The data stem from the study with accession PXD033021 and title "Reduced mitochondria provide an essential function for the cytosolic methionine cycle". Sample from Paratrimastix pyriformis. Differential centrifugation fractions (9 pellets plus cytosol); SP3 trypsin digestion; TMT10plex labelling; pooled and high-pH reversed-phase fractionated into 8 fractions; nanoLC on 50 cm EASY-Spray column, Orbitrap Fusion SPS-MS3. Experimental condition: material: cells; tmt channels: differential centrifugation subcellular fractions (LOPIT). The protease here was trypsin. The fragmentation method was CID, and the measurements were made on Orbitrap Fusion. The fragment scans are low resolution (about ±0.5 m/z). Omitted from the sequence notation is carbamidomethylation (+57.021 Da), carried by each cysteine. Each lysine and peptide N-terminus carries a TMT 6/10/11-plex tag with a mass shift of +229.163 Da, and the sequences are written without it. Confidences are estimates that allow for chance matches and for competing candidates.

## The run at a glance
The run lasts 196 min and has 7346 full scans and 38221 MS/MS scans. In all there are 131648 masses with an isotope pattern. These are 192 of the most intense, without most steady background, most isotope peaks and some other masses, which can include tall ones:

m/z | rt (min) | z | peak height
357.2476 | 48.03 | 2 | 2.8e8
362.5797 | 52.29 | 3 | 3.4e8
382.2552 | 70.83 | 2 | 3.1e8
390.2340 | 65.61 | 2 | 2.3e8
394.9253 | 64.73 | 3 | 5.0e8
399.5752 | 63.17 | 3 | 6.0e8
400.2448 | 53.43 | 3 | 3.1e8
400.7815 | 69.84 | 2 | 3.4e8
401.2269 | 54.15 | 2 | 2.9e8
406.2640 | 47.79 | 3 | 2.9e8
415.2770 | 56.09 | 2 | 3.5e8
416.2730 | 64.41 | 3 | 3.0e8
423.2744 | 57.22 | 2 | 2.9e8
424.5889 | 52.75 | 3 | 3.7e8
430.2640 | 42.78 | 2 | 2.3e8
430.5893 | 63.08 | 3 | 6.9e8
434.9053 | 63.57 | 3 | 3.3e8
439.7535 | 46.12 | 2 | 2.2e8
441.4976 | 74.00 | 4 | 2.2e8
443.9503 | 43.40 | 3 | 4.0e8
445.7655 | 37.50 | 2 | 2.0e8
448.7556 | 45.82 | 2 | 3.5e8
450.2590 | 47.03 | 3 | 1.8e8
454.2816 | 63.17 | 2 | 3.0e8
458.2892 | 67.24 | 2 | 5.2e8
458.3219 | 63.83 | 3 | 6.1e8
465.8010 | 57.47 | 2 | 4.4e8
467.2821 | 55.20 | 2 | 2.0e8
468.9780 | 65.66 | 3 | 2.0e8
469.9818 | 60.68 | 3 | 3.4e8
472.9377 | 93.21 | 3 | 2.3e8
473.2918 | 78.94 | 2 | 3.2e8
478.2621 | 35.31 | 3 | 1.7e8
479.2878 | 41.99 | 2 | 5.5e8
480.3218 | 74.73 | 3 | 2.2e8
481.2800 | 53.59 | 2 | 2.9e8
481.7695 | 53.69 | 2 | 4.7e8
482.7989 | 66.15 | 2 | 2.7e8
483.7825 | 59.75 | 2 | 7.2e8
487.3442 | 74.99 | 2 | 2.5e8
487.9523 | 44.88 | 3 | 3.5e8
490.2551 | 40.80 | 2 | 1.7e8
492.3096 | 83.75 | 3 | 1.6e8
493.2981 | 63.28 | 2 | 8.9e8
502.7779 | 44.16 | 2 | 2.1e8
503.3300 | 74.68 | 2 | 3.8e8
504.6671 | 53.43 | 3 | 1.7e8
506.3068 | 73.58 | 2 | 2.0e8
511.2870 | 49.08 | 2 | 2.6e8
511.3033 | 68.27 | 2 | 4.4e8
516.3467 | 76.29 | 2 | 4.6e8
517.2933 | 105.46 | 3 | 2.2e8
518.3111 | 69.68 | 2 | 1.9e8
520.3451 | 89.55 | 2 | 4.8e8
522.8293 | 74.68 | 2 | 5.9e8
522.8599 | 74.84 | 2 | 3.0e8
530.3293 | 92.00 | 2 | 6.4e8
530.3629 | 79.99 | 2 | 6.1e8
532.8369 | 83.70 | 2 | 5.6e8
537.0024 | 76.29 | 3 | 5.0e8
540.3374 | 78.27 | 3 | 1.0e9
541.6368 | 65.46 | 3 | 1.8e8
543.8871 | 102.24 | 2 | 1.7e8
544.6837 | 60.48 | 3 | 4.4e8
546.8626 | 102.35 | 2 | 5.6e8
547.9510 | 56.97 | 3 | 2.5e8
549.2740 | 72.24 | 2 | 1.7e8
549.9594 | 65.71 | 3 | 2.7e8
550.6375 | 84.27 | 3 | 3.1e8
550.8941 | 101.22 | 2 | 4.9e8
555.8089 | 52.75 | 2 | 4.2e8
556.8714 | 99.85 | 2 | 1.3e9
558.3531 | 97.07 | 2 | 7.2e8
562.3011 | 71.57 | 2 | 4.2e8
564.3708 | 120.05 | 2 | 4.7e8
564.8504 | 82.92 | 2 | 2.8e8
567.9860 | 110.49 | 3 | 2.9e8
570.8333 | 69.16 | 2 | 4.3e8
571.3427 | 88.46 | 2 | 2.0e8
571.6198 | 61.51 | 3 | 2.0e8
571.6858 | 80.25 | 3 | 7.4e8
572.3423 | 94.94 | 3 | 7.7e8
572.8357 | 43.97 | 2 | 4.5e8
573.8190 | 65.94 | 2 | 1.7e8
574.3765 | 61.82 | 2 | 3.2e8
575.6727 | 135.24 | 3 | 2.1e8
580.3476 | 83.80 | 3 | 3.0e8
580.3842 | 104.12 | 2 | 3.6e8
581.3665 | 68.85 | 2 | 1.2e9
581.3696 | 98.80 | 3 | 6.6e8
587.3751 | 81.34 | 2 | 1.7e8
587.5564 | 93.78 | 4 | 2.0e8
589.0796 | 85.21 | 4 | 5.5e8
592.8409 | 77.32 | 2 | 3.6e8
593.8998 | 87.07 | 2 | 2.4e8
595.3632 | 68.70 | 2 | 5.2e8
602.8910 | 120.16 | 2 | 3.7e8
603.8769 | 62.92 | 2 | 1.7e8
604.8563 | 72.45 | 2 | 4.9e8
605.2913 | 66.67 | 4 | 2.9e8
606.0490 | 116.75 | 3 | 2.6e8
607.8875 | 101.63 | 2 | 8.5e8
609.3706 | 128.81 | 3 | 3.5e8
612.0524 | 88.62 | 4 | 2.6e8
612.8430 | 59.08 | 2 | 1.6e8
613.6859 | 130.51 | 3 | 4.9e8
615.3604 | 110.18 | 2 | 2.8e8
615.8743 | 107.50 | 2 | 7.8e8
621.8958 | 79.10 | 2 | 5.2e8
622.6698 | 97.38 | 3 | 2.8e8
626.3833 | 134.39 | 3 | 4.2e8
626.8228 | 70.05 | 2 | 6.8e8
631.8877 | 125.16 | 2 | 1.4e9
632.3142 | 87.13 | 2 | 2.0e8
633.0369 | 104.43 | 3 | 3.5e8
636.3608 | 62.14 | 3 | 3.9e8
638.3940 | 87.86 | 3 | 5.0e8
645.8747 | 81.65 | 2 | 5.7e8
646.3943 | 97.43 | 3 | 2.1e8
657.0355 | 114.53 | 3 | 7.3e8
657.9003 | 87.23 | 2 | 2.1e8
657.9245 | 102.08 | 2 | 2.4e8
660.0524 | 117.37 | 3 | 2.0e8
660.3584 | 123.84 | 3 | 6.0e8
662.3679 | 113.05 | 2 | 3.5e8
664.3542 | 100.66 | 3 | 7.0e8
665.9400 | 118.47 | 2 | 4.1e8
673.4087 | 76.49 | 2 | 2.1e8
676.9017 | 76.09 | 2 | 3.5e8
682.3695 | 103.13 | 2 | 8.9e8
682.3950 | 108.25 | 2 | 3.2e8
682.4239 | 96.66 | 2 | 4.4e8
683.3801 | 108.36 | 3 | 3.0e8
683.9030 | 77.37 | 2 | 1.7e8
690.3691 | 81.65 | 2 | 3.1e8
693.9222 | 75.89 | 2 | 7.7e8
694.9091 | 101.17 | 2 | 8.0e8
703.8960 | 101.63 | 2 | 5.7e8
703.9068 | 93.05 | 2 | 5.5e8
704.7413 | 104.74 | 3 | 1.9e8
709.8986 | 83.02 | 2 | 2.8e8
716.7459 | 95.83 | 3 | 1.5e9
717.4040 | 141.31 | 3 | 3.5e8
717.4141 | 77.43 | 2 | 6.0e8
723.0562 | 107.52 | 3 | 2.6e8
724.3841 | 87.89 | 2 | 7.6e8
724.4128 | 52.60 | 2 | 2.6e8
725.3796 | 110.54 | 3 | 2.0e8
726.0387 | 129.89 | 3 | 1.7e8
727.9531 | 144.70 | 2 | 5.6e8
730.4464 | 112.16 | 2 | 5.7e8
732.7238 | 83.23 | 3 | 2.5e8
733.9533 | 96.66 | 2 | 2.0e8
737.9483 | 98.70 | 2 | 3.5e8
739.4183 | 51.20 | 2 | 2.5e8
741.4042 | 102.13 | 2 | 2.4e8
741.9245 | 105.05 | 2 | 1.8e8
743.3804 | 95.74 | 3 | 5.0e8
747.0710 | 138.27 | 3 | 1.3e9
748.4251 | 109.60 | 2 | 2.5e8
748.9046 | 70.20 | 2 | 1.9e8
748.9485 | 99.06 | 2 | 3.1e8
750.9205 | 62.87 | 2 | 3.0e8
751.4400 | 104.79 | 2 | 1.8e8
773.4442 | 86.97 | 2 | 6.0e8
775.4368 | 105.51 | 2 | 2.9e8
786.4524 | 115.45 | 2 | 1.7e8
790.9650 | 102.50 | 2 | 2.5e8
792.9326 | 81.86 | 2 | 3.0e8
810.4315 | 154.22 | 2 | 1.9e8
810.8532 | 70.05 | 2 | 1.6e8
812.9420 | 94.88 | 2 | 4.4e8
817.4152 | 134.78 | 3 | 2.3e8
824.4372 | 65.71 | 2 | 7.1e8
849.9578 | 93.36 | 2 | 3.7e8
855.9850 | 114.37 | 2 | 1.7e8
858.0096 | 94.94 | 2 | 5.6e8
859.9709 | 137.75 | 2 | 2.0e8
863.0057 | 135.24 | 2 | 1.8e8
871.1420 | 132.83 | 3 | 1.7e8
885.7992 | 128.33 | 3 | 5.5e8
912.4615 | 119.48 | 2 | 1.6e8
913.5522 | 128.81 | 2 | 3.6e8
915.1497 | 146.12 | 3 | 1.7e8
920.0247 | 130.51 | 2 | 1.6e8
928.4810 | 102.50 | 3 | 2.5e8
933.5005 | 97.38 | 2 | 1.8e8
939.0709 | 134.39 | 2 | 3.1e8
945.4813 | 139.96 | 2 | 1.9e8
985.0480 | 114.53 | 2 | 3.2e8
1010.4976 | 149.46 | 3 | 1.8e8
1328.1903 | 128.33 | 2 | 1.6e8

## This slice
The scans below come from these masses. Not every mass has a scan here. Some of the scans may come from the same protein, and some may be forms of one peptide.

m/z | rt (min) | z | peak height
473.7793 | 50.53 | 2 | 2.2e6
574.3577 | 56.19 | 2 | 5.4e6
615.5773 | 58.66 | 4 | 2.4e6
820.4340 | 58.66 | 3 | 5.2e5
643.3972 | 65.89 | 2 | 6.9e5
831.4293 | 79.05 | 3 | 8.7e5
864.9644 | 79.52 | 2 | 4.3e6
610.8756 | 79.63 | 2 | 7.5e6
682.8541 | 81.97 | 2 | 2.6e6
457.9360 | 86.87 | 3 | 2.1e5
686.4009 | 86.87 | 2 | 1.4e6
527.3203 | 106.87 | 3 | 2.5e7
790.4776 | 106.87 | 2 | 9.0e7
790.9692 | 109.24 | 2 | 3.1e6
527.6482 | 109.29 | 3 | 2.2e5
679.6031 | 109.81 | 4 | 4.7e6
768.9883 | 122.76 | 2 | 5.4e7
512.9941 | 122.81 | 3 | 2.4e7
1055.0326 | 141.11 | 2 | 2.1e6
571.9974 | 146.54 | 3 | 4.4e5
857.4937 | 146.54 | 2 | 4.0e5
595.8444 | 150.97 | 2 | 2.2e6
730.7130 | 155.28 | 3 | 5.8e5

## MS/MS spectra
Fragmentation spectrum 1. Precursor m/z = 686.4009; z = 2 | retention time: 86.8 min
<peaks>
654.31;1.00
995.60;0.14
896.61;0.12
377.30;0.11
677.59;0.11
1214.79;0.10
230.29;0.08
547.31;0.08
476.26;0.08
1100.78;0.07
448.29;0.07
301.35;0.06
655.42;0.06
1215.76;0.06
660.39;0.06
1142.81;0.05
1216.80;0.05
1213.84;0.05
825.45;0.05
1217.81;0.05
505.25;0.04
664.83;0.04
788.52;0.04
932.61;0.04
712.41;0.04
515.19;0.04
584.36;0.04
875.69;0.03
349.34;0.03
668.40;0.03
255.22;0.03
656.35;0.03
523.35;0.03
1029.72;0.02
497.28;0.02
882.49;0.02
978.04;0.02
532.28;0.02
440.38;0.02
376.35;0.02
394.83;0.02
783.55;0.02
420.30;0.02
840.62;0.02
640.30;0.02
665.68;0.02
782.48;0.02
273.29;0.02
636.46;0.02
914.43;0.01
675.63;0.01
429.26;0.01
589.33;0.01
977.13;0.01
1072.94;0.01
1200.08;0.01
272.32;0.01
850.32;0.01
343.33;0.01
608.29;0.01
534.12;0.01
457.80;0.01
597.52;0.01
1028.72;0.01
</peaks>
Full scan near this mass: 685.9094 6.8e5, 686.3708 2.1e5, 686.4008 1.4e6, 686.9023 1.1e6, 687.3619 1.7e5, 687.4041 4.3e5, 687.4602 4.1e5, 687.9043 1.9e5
Peak labels: 497.28: y5+; 584.36: y6+ +S; 712.41: y7+ +Q; 825.45: y8+ +L; 896.61: y9+ +A; 995.60: y10+ +V; 377.30: b1+ +F; 476.26: b2+ +V; 547.31: b3+ +A; 660.39: b4+ +L; 788.52: b5+ +Q; 875.69: b6+ +S; 932.61: b7+ +G; 1029.72: b8+ +P; 1100.78: b9+ +A; 255.22: y2-NH3+; 349.34: a1+; 448.29: a2+; 677.59: p-H2O++
Candidate sequences:
* FVALQSGPAPR [0.99]
Source protein: Vacuolar protein 8 (PAPYR_2405, A0ABQ8UQA5)

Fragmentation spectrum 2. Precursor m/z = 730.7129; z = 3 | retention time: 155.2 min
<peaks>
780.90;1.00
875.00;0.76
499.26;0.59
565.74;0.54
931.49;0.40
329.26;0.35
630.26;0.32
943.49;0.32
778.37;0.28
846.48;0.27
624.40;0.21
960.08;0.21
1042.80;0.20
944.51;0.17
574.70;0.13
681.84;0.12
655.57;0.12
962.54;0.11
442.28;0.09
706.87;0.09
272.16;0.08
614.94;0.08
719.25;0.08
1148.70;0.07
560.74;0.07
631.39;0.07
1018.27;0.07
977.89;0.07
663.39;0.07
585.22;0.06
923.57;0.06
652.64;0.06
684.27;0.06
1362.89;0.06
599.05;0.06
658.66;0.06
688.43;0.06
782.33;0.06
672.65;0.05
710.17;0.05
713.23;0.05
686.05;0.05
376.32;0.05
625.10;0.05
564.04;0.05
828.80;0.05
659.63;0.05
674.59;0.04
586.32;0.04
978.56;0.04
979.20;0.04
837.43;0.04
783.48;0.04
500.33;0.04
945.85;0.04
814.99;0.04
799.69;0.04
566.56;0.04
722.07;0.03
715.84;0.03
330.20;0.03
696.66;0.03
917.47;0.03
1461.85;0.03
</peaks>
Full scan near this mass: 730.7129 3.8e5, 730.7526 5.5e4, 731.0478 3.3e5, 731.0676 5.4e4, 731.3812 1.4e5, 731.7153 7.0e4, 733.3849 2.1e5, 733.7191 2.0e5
Peak labels: 272.16: y2+ +PR; 329.26: y3+ +G; 442.28: y4+ +L; 499.26: y5+ +G; 630.26: y6+ +M; 943.49: y9+ +DVV; 1042.80: y10+ +V; 614.94: y11++ +W; 658.66: y12++ +S; 706.87: y13++ +P; 663.39: b4+; 778.37: b5+ +D; 962.54: b7+ +PS; 1148.70: b8+ +W; 574.70: b8++; 624.40: b9++ +V; 681.84: b10++ +D; 1461.85: b11+ +V; 780.90: b12++ +V; 846.48: b13++ +M; 875.00: b14++ +G; 931.49: b15++ +L; 960.08: b16++ +G; 837.43: b13-H2O++; 500.33: y5+ 13C; 631.39: y6+ 13C; 944.51: y9+ 13C
Candidate sequences:
* AAYQDPSWVDVVMGLGPR [0.99]
Source protein: Vacuolar protein 8 (PAPYR_2405, A0ABQ8UQA5)

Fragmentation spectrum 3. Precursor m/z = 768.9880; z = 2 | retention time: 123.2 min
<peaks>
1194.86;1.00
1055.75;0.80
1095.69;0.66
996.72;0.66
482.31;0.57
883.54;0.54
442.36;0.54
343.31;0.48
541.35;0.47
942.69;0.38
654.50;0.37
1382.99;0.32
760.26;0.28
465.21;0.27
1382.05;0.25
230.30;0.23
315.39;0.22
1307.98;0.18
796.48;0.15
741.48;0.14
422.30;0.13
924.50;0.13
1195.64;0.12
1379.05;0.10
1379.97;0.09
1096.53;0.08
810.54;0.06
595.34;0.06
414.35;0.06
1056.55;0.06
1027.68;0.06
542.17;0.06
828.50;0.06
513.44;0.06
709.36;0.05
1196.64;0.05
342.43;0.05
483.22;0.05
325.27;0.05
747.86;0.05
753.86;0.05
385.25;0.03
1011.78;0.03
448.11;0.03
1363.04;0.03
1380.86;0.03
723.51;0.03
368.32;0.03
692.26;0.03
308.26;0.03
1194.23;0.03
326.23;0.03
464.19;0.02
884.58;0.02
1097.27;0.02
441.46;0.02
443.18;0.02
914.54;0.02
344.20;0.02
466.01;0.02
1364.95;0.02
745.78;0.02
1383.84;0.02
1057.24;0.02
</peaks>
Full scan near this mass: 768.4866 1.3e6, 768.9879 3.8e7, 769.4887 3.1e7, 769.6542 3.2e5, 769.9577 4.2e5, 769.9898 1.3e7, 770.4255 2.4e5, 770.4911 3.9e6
Peak labels: 385.25: y3+ +PLR; 482.31: y4+ +P; 595.34: y5+ +I; 796.48: y7+ +SN; 883.54: y8+ +S; 996.72: y9+ +I; 1095.69: y10+ +V; 1194.86: y11+ +V; 343.31: b1+ +I; 442.36: b2+ +V; 541.35: b3+ +V; 654.50: b4+ +I; 741.48: b5+ +S; 828.50: b6+ +S; 942.69: b7+ +N; 1055.75: b8+ +I; 368.32: y3-NH3+; 723.51: b5-H2O+; 810.54: b6-H2O+; 924.50: b7-H2O+; 315.39: a1+; 414.35: a2+; 513.44: a3+; 1027.68: a8+; 760.26: p-H2O++; 443.18: b2+ 13C; 483.22: y4+ 13C; 542.17: b3+ 13C; 884.58: y8+ 13C; 1096.53: y10+ 13C
Candidate sequences:
* IVVISSNIPPLR [0.99]
Source protein: 60S ribosomal protein L30 (PAPYR_9459, A0ABQ8UCE6)

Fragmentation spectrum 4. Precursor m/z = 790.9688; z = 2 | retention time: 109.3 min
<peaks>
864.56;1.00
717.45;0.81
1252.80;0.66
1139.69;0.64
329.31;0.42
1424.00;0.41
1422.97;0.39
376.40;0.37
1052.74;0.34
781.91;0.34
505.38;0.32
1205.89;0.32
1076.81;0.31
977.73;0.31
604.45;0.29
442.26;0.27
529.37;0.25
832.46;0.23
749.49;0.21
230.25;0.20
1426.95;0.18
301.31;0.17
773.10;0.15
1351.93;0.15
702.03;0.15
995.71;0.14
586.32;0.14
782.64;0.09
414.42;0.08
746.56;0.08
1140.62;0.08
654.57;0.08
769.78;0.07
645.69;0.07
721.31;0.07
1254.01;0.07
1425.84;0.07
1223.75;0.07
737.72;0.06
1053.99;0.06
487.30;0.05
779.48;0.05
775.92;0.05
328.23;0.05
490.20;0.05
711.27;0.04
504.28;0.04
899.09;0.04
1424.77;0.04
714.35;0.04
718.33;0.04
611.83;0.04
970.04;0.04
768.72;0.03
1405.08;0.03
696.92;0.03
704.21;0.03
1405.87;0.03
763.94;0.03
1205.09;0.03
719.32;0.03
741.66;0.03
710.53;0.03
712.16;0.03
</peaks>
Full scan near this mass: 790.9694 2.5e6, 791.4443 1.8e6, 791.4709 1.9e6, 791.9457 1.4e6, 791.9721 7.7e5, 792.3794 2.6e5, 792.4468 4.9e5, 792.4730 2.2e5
Peak labels: 376.40: y1+ +K; 505.38: y2+ +Q(+0.98); 604.45: y3+ +V; 717.45: y4+ +I; 832.46: y5+ +D; 995.71: y6+ +Y; 1052.74: y7+ +G; 1139.69: y8+ +S; 1252.80: y9+ +L; 329.31: b1+ +V; 442.26: b2+ +L; 529.37: b3+ +S; 586.32: b4+ +G; 749.49: b5+ +Y; 864.56: b6+ +D; 977.73: b7+ +I; 1076.81: b8+ +V; 1205.89: b9+ +Q(+0.98); 487.30: y2-H2O+; 301.31: a1+; 414.42: a2+; 781.91: p-H2O++; 718.33: y4+ 13C; 1140.62: y8+ 13C
Candidate sequences:
* VLSGYDIVQ(+0.98)K [0.99]
Source protein: Peptidyl-prolyl cis-trans isomerase (PAPYR_2271, A0ABQ8US09)

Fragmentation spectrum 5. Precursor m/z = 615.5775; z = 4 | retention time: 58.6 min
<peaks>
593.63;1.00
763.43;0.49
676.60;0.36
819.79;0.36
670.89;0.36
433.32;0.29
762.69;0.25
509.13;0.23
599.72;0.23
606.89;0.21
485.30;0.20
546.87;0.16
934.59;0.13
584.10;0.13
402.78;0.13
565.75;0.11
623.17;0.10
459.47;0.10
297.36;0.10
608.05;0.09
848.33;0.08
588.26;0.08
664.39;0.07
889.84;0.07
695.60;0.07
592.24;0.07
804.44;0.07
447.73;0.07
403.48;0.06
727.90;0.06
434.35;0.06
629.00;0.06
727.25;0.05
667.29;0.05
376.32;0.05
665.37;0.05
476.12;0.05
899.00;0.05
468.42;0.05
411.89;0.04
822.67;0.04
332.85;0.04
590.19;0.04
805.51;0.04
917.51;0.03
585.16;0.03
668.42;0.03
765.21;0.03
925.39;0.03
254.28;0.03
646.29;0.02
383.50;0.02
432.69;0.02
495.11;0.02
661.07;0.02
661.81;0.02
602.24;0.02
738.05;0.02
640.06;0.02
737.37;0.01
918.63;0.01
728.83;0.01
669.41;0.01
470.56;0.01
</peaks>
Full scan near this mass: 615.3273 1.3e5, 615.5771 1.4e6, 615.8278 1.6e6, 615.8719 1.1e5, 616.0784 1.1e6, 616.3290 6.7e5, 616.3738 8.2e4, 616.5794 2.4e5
Peak labels: 376.32: y1+ +K; 433.32: y2+ +G; 297.36: y3++ +C; 664.39: y4+ +A; 670.89: b10++; 762.69: b12++ +LA; 509.13: b12+++; 819.79: b13++ +L; 546.87: b13+++; 848.33: b14++ +G; 565.75: b14+++; 599.72: b15+++ +T; 623.17: b16+++ +A; 676.60: b17+++ +C; 804.44: y6-H2O+; 917.51: y7-H2O+; 593.63: y3+ or b15-H2O+++; 434.35: y2+ 13C; 918.63: y7-H2O+ 13C
Candidate sequences:
* TTVHHYSGNNLALGTACGK [0.99]
Source protein: 60S ribosomal protein L30 (PAPYR_9459, A0ABQ8UCE6)

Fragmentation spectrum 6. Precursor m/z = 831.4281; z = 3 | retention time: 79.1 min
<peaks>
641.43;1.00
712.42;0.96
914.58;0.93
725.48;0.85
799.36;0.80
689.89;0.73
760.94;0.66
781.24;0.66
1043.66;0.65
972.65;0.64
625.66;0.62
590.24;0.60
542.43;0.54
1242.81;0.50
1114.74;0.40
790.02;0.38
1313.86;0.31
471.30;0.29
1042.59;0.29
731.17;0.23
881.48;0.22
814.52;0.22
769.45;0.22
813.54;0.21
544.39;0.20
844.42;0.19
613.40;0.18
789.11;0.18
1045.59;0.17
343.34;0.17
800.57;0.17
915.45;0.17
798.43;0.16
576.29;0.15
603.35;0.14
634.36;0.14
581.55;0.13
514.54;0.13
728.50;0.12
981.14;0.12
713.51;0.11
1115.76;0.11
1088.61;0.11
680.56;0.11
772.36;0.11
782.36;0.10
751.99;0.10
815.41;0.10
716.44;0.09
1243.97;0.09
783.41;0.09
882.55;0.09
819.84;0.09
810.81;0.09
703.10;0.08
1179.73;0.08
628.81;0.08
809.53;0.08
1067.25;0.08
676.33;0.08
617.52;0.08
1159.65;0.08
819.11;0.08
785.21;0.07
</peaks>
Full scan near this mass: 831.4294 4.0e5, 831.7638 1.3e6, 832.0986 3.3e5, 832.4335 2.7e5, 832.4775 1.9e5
Peak labels: 603.35: y5+; 844.42: y7+ +LQ; 972.65: y9+ +GA; 1043.66: y10+ +A; 1114.74: y11+ +A; 1242.81: y12+ +Q; 1313.86: y13+ +A; 343.34: b1+ +L; 471.30: b2+ +Q; 728.50: b4+ +QE; 799.36: b5+ +A; 914.58: b6+ +D; 1042.59: b7+ +Q; 1179.73: b8+ +H; 689.89: b10++ +AQ; 725.48: b11++ +A; 760.94: b12++ +A; 881.48: b15++ +GAL; 981.14: b17++ +QA; 1045.59: b18++ +E; 1159.65: b20++ +VE; 716.44: b11-H2O++; 751.99: b12-H2O++; 581.55: b3-H2O+ or b8-H2O++; 1115.76: y11+ 13C; 1243.97: y12+ 13C
Candidate sequences:
* LQQEADQHAQAAGALQAEVER [0.99]
Source protein: Vacuolar protein 8 (PAPYR_2405, A0ABQ8UQA5)

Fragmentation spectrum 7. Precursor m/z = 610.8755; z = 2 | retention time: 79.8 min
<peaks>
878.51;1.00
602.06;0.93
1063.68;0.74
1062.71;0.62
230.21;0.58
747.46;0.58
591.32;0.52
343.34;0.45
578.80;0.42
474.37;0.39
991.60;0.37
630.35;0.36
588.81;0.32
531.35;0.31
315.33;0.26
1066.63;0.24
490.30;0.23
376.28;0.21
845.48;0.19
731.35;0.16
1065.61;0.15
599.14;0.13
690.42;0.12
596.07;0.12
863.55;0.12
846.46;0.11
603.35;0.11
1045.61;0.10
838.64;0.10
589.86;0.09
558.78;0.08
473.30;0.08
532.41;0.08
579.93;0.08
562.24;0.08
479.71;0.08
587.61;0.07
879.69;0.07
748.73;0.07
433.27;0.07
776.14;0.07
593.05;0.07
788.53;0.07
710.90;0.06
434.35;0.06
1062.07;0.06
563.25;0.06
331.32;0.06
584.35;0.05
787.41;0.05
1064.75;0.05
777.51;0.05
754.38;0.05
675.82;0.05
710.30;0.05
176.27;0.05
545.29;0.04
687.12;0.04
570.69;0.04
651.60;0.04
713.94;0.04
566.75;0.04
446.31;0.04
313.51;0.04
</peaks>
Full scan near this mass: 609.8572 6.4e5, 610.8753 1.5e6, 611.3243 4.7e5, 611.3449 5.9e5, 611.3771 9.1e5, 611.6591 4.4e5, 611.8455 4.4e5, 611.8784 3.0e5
Peak labels: 376.28: y1+ +K; 490.30: y2+ +N; 591.32: y3+ +T; 690.42: y4+ +V; 747.46: y5+ +G; 878.51: y6+ +M; 343.34: b1+ +L; 474.37: b2+ +M; 531.35: b3+ +G; 630.35: b4+ +V; 731.35: b5+ +T; 845.48: b6+ +N; 473.30: y2-NH3+; 315.33: a1+; 446.31: a2+; 602.06: p-H2O++; 532.41: b3+ 13C; 846.46: b6+ 13C; 879.69: y6+ 13C
Candidate sequences:
* LMGVTNK [0.99]
Source protein: Peptidyl-prolyl cis-trans isomerase (PAPYR_2271, A0ABQ8US09)

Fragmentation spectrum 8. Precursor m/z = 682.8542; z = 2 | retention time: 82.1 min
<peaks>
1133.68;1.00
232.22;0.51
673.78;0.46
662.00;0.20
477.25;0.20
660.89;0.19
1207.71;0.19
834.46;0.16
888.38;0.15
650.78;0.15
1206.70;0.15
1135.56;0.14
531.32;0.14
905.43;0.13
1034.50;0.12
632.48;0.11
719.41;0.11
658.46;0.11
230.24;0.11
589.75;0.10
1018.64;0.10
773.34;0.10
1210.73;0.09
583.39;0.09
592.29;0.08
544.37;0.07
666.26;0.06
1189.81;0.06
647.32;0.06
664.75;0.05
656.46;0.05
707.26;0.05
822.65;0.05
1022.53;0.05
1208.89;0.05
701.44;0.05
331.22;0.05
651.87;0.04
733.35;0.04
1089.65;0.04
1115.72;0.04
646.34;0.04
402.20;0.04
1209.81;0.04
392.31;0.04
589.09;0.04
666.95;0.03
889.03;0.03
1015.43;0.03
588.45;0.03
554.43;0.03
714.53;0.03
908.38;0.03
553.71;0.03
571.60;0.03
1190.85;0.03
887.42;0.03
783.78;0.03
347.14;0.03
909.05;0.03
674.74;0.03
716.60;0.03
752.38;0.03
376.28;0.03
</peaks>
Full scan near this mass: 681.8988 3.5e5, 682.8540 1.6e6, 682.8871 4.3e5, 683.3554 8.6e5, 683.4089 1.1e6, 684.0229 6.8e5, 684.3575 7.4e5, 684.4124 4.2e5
Peak labels: 232.22: y2+ +GR; 347.14: y3+ +D; 646.34: y5+ +WL; 733.35: y6+ +S; 834.46: y7+ +T; 1034.50: y9+ +AE; 331.22: b1+ +T; 402.20: b2+ +A; 531.32: b3+ +E; 632.48: b4+ +T; 719.41: b5+ +S; 905.43: b6+ +W; 1018.64: b7+ +L; 1133.68: b8+ +D; 701.44: b5-H2O+; 887.42: b6-H2O+; 1115.72: b8-H2O+; 673.78: p-H2O++
Candidate sequences:
* TAETSWLDGR [0.99]
Source protein: Peptidyl-prolyl cis-trans isomerase (PAPYR_2271, A0ABQ8US09)

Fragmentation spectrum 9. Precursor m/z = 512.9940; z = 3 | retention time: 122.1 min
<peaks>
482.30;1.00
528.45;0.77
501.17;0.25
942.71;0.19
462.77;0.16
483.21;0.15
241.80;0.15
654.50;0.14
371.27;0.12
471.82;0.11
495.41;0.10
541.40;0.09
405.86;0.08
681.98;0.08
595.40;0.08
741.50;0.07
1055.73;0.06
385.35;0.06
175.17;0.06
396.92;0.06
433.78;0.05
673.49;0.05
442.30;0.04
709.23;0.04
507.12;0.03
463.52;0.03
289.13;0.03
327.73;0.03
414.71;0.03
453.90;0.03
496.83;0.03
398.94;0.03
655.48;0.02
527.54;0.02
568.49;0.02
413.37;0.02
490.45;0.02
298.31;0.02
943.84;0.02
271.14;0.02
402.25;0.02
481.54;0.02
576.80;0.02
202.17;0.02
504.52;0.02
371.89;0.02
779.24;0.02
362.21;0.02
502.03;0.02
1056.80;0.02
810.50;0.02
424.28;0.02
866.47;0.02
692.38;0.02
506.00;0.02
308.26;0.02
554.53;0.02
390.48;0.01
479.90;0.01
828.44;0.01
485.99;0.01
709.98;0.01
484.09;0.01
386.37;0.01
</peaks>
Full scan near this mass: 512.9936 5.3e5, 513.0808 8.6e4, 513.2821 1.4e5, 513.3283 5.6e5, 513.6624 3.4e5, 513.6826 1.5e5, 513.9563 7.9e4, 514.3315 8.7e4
Same neutral mass as scan 3, in a different charge state. The peaks in common include scan 3's b3+, b4+, b5+, b7+, b8+, y3+, y4+ and y5+.
Peak labels: 175.17: y1+ +R; 385.35: y3+ +PL; 482.30: y4+ +P; 241.80: y4++; 595.40: y5+ +I; 298.31: y5++; 398.94: y7++ +SN; 541.40: b3+ +IVV; 654.50: b4+ +I; 741.50: b5+ +S; 371.27: b5++; 414.71: b6++ +S; 942.71: b7+ +N; 471.82: b7++; 1055.73: b8+ +I; 528.45: b8++; 576.80: b9++ +P; 681.98: b11++ +PL; 405.86: b6-H2O++; 462.77: b7-H2O++; 386.37: y3+ 13C; 483.21: y4+ 13C; 655.48: b4+ 13C; 943.84: b7+ 13C; 1056.80: b8+ 13C
Candidate sequences:
* IVVISSNIPPLR [0.99]
Source protein: 60S ribosomal protein L30 (PAPYR_9459, A0ABQ8UCE6)

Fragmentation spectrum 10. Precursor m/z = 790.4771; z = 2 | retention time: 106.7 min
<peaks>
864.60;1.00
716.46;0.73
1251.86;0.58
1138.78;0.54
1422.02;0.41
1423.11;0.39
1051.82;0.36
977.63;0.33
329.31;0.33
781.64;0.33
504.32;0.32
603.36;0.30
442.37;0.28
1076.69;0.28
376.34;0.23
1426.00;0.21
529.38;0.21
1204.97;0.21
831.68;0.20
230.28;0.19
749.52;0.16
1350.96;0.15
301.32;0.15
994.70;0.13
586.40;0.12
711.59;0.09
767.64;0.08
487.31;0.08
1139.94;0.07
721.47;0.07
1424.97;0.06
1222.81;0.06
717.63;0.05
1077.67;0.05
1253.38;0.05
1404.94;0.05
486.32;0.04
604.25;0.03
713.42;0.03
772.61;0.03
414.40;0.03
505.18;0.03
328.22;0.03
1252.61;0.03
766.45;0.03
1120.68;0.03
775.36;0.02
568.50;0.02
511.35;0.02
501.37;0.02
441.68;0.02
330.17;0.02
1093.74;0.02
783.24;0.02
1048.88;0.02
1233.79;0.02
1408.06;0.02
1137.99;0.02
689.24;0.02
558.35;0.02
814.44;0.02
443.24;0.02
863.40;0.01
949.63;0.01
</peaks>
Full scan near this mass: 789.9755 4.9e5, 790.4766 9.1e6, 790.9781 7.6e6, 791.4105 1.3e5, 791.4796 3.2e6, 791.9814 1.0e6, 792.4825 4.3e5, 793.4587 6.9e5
Compared with scan 4, this peptide measures about 0.98 Da lighter. Recurring here: that scan's b2+, b3+, b4+, b5+, b6+, b7+, b8+ and y1+.
Peak labels: 376.34: y1+ +K; 504.32: y2+ +Q; 603.36: y3+ +V; 716.46: y4+ +I; 831.68: y5+ +D; 994.70: y6+ +Y; 1051.82: y7+ +G; 1138.78: y8+ +S; 1251.86: y9+ +L; 329.31: b1+ +V; 442.37: b2+ +L; 529.38: b3+ +S; 586.40: b4+ +G; 749.52: b5+ +Y; 864.60: b6+ +D; 977.63: b7+ +I; 1076.69: b8+ +V; 1204.97: b9+ +Q; 486.32: y2-H2O+; 487.31: y2-NH3+; 1120.68: y8-H2O+; 1233.79: y9-H2O+; 511.35: b3-H2O+; 568.50: b4-H2O+; 301.32: a1+; 414.40: a2+; 501.37: a3+; 721.47: a5+; 781.64: p-H2O++; 443.24: b2+ 13C; 505.18: y2+ 13C; 604.25: y3+ 13C; 717.63: y4+ 13C; 1077.67: b8+ 13C; 1139.94: y8+ 13C
Candidate sequences:
* VLSGYDIVQK [0.99]
Source protein: Peptidyl-prolyl cis-trans isomerase (PAPYR_2271, A0ABQ8US09)

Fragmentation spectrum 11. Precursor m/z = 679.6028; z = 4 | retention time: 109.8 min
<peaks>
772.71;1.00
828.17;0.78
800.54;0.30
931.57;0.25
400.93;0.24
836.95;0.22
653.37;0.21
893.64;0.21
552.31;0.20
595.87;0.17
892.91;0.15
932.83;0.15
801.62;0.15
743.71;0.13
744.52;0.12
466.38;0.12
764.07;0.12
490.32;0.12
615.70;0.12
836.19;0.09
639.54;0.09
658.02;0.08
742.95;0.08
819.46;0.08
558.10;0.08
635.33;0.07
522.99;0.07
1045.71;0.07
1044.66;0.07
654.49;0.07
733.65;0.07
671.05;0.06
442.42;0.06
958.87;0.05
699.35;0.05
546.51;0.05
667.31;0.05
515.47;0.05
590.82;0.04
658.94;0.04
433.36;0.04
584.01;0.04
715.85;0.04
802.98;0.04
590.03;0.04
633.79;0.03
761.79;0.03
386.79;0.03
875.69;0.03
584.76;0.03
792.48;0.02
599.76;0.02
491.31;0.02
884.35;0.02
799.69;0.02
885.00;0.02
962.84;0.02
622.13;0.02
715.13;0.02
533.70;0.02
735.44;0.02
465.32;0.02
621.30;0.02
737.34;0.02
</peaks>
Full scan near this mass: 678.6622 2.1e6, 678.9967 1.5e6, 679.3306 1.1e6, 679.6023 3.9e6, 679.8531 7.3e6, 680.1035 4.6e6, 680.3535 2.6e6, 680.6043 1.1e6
Peak labels: 433.36: y2+ +GK; 490.32: y3+ +G; 621.30: y4+ +M; 792.48: y6+ +NG; 658.02: y10++; 743.71: y12++ +GD; 772.71: y13++ +G; 892.91: y15++ +IQ; 595.87: y15+++; 639.54: y16+++ +M; 442.42: b2+ +VI; 653.37: b4+ +PN; 800.54: b5+ +F; 400.93: b5++; 931.57: b6+ +M; 1044.66: b7+ +I; 742.95: b18+++; 491.31: y3+ 13C; 654.49: b4+ 13C; 801.62: b5+ 13C
Candidate sequences:
* VIPNFMIQGGDFTHHNGMGGK [0.99]
Source protein: Peptidyl-prolyl cis-trans isomerase (PAPYR_2271, A0ABQ8US09)

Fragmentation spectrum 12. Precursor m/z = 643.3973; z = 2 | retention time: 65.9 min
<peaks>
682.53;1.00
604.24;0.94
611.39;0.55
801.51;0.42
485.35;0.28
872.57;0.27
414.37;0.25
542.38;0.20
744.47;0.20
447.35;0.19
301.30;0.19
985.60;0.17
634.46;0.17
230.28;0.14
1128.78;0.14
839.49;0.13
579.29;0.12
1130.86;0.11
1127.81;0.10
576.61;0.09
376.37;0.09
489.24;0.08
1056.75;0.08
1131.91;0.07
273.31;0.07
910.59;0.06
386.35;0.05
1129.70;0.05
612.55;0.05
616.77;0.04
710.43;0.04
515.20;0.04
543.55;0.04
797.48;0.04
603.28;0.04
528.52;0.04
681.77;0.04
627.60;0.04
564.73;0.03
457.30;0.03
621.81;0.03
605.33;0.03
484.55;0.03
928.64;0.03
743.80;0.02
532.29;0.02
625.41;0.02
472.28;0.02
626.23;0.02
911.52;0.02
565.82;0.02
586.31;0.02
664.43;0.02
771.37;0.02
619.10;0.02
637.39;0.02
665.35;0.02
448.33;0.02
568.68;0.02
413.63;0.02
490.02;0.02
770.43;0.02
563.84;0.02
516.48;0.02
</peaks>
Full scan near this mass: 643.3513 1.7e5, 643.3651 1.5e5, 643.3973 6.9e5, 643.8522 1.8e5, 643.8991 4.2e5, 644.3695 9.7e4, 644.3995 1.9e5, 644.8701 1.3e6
Peak labels: 376.37: y1+ +K; 447.35: y2+ +A; 744.47: y5+ +PAE; 801.51: y6+ +G; 872.57: y7+ +A; 985.60: y8+ +L; 301.30: b1+ +A; 414.37: b2+ +L; 485.35: b3+ +A; 542.38: b4+ +G; 710.43: b6+ +PA; 839.49: b7+ +E; 910.59: b8+ +A; 273.31: a1+; 386.35: a2+; 457.30: a3+; 634.46: p-H2O++; 448.33: y2+ 13C; 543.55: b4+ 13C; 911.52: b8+ 13C
Candidate sequences:
* ALAGPAEAK [0.99]
Source protein: Vacuolar protein 8 (PAPYR_2405, A0ABQ8UQA5)

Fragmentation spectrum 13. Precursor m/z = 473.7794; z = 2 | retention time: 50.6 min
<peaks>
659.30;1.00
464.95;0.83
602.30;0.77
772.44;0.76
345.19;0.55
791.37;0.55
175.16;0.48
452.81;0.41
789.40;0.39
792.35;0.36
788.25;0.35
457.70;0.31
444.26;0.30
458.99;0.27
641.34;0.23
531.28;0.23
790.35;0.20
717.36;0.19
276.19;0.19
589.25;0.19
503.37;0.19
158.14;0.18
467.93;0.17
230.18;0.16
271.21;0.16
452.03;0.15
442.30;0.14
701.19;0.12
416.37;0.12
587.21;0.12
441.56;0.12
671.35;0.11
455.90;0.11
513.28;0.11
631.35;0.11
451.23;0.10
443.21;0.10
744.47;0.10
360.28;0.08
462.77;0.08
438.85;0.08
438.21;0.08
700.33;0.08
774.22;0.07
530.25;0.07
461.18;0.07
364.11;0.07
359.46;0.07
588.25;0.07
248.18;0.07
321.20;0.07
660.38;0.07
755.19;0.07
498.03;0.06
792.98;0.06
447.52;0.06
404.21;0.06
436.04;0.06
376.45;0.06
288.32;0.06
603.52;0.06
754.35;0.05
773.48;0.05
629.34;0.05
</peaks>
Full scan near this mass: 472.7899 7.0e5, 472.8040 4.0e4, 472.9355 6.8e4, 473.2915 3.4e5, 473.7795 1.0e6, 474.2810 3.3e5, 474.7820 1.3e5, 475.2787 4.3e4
Peak labels: 175.16: y1+ +R; 288.32: y2+ +L; 531.28: y5+ +TAA; 602.30: y6+ +A; 345.19: b1+ +D; 588.25: b4+ +ATA; 659.30: b5+ +A; 772.44: b6+ +L; 271.21: y2-NH3+; 513.28: y5-H2O+; 641.34: b5-H2O+; 754.35: b6-H2O+; 631.35: a5+; 744.47: a6+; 464.95: p-H2O++; 660.38: b5+ 13C; 773.48: b6+ 13C
Candidate sequences:
* DATAALR [0.60]
Source protein: Vacuolar protein 8 (PAPYR_2405, A0ABQ8UQA5), if the peptide is right

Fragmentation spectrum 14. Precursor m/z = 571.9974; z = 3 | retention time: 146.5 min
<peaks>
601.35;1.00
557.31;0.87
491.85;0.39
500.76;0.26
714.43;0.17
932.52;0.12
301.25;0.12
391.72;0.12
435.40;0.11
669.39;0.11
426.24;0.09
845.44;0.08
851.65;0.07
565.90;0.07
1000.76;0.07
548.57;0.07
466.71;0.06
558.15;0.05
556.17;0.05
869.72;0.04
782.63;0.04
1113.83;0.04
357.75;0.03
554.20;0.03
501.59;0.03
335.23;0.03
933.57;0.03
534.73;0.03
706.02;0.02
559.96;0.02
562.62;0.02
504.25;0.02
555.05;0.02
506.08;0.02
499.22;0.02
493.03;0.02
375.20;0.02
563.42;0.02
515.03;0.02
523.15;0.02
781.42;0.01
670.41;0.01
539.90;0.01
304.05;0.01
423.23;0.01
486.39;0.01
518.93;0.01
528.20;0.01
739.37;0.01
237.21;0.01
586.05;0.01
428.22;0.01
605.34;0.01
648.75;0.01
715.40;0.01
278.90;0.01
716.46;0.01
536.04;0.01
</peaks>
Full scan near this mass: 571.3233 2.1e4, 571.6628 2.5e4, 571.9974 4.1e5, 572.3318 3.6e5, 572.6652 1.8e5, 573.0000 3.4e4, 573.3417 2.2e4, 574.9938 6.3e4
Peak labels: 601.35: y5+; 714.43: y6+ +L; 357.75: y6++; 845.44: y7+ +M; 932.52: y8+ +S; 466.71: y8++; 669.39: b4+; 782.63: b5+ +L; 391.72: b5++; 869.72: b6+ +S; 435.40: b6++; 1000.76: b7+ +M; 500.76: b7++; 1113.83: b8+ +L; 557.31: b8++; 706.02: b11++ +PEA; 851.65: b6-H2O+; 426.24: b6-H2O++; 491.85: b7-H2O++; 548.57: b8-H2O++; 301.25: a1+ or y5++; 670.41: b4+ 13C; 715.40: y6+ 13C; 933.57: y8+ 13C
Candidate sequences:
* VVQLLSMLPEAER [0.99]
Source protein: Vacuolar protein 8 (PAPYR_2405, A0ABQ8UQA5)

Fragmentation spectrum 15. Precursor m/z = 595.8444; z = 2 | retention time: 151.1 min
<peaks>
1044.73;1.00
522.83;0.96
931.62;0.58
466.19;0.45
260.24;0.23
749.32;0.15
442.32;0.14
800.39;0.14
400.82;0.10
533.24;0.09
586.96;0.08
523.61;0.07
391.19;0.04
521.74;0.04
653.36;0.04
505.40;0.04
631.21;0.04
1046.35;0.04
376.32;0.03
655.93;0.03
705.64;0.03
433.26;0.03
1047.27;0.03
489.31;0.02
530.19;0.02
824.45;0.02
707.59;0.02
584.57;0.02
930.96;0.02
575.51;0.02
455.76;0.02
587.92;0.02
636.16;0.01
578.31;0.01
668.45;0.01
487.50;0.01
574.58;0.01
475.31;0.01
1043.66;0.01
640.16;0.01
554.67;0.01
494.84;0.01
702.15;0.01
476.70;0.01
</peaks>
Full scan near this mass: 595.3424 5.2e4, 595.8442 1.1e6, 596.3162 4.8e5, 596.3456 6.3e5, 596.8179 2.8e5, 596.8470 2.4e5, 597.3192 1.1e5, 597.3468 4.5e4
Against scan 11, the neutral mass is about 1524.71 Da lighter. Recurring here: scan 11's b2+, b4+, b5+, b6+ and b7+.
Peak labels: 260.24: y2+ +IQ; 391.19: y3+ +M; 749.32: y6+ +PNF; 442.32: b2+ +VI; 653.36: b4+ +PN; 800.39: b5+ +F; 931.62: b6+ +M; 1044.73: b7+ +I; 586.96: p-H2O++
Candidate sequences:
* VIPNFMIQ [0.99]
Source protein: Peptidyl-prolyl cis-trans isomerase (PAPYR_2271, A0ABQ8US09)

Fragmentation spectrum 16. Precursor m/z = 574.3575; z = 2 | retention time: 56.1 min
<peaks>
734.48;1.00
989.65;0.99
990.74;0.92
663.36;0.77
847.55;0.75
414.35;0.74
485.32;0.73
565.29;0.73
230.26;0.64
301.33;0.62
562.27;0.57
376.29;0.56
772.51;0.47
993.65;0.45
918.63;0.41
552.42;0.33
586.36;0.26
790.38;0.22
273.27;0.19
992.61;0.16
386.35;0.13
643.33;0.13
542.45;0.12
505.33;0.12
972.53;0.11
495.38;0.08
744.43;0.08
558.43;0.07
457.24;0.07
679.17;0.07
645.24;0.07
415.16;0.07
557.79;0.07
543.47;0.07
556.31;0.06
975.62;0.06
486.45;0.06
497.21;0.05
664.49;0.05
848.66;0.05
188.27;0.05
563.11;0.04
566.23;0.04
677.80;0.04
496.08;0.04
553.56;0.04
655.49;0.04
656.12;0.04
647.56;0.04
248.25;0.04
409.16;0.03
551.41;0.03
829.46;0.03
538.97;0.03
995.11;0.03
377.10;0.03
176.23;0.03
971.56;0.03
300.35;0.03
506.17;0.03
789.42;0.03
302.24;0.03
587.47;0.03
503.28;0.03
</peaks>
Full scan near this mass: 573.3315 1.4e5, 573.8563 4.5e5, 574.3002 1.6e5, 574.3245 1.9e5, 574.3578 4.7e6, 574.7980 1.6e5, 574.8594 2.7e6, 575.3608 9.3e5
Peak labels: 376.29: y1+ +K; 505.33: y2+ +E; 562.27: y3+ +G; 663.36: y4+ +T; 734.48: y5+ +A; 847.55: y6+ +L; 301.33: b1+ +A; 414.35: b2+ +L; 485.32: b3+ +A; 586.36: b4+ +T; 643.33: b5+ +G; 772.51: b6+ +E; 829.46: y6-H2O+; 273.27: a1+; 386.35: a2+; 558.43: a4+; 744.43: a6+; 565.29: p-H2O++; 377.10: y1+ 13C; 415.16: b2+ 13C; 486.45: b3+ 13C; 506.17: y2+ 13C; 563.11: y3+ 13C; 587.47: b4+ 13C; 664.49: y4+ 13C; 848.66: y6+ 13C
Candidate sequences:
* ALATGEK [0.99]
Source protein: Peptidyl-prolyl cis-trans isomerase (PAPYR_2271, A0ABQ8US09)

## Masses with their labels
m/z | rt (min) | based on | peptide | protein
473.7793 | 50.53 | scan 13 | DATAALR (uncertain) | Vacuolar protein 8 (A0ABQ8UQA5), if the peptide is right
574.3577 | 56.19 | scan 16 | ALATGEK | Peptidyl-prolyl cis-trans isomerase (A0ABQ8US09)
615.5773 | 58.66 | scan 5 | TTVHHYSGNNLALGTACGK | 60S ribosomal protein L30 (A0ABQ8UCE6)
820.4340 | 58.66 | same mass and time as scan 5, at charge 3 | TTVHHYSGNNLALGTACGK | 60S ribosomal protein L30 (A0ABQ8UCE6)
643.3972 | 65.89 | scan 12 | ALAGPAEAK | Vacuolar protein 8 (A0ABQ8UQA5)
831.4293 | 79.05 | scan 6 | LQQEADQHAQAAGALQAEVER | Vacuolar protein 8 (A0ABQ8UQA5)
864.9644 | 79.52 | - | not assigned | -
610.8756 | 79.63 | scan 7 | LMGVTNK | Peptidyl-prolyl cis-trans isomerase (A0ABQ8US09)
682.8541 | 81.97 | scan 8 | TAETSWLDGR | Peptidyl-prolyl cis-trans isomerase (A0ABQ8US09)
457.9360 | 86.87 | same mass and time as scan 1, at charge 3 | FVALQSGPAPR | Vacuolar protein 8 (A0ABQ8UQA5)
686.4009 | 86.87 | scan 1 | FVALQSGPAPR | Vacuolar protein 8 (A0ABQ8UQA5)
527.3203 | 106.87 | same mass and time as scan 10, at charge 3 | VLSGYDIVQK | Peptidyl-prolyl cis-trans isomerase (A0ABQ8US09)
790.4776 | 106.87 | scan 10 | VLSGYDIVQK | Peptidyl-prolyl cis-trans isomerase (A0ABQ8US09)
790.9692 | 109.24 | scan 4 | VLSGYDIVQ(+0.98)K | Peptidyl-prolyl cis-trans isomerase (A0ABQ8US09)
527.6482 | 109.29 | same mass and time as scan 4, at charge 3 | VLSGYDIVQ(+0.98)K | Peptidyl-prolyl cis-trans isomerase (A0ABQ8US09)
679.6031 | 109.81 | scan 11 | VIPNFMIQGGDFTHHNGMGGK | Peptidyl-prolyl cis-trans isomerase (A0ABQ8US09)
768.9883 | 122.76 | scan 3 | IVVISSNIPPLR | 60S ribosomal protein L30 (A0ABQ8UCE6)
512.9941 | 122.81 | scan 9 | IVVISSNIPPLR | 60S ribosomal protein L30 (A0ABQ8UCE6)
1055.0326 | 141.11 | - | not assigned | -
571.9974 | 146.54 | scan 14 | VVQLLSMLPEAER | Vacuolar protein 8 (A0ABQ8UQA5)
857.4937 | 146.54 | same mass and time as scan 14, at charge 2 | VVQLLSMLPEAER | Vacuolar protein 8 (A0ABQ8UQA5)
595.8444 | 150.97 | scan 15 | VIPNFMIQ | Peptidyl-prolyl cis-trans isomerase (A0ABQ8US09)
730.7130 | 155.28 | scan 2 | AAYQDPSWVDVVMGLGPR | Vacuolar protein 8 (A0ABQ8UQA5)

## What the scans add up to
- Scans 1, 2, 6, 12 and 14: 5 peptides of Vacuolar protein 8 (PAPYR_2405, A0ABQ8UQA5). These scans cover residues 2914-2934, 3178-3186, 3552-3562, 3840-3852 and 4226-4243 of its 4394 residues. Scan 13 may belong here too.
- Scans 3, 5 and 9: 2 peptides of 60S ribosomal protein L30 (PAPYR_9459, A0ABQ8UCE6). These scans cover residues 47-58 and 71-89 of its 111 residues.
- Scans 4, 7, 8, 10, 11, 15 and 16: 6 peptides of Peptidyl-prolyl cis-trans isomerase (PAPYR_2271, A0ABQ8US09). These scans cover residues 44-50, 83-89, 101-121, 161-170 and 177-186 of its 233 residues.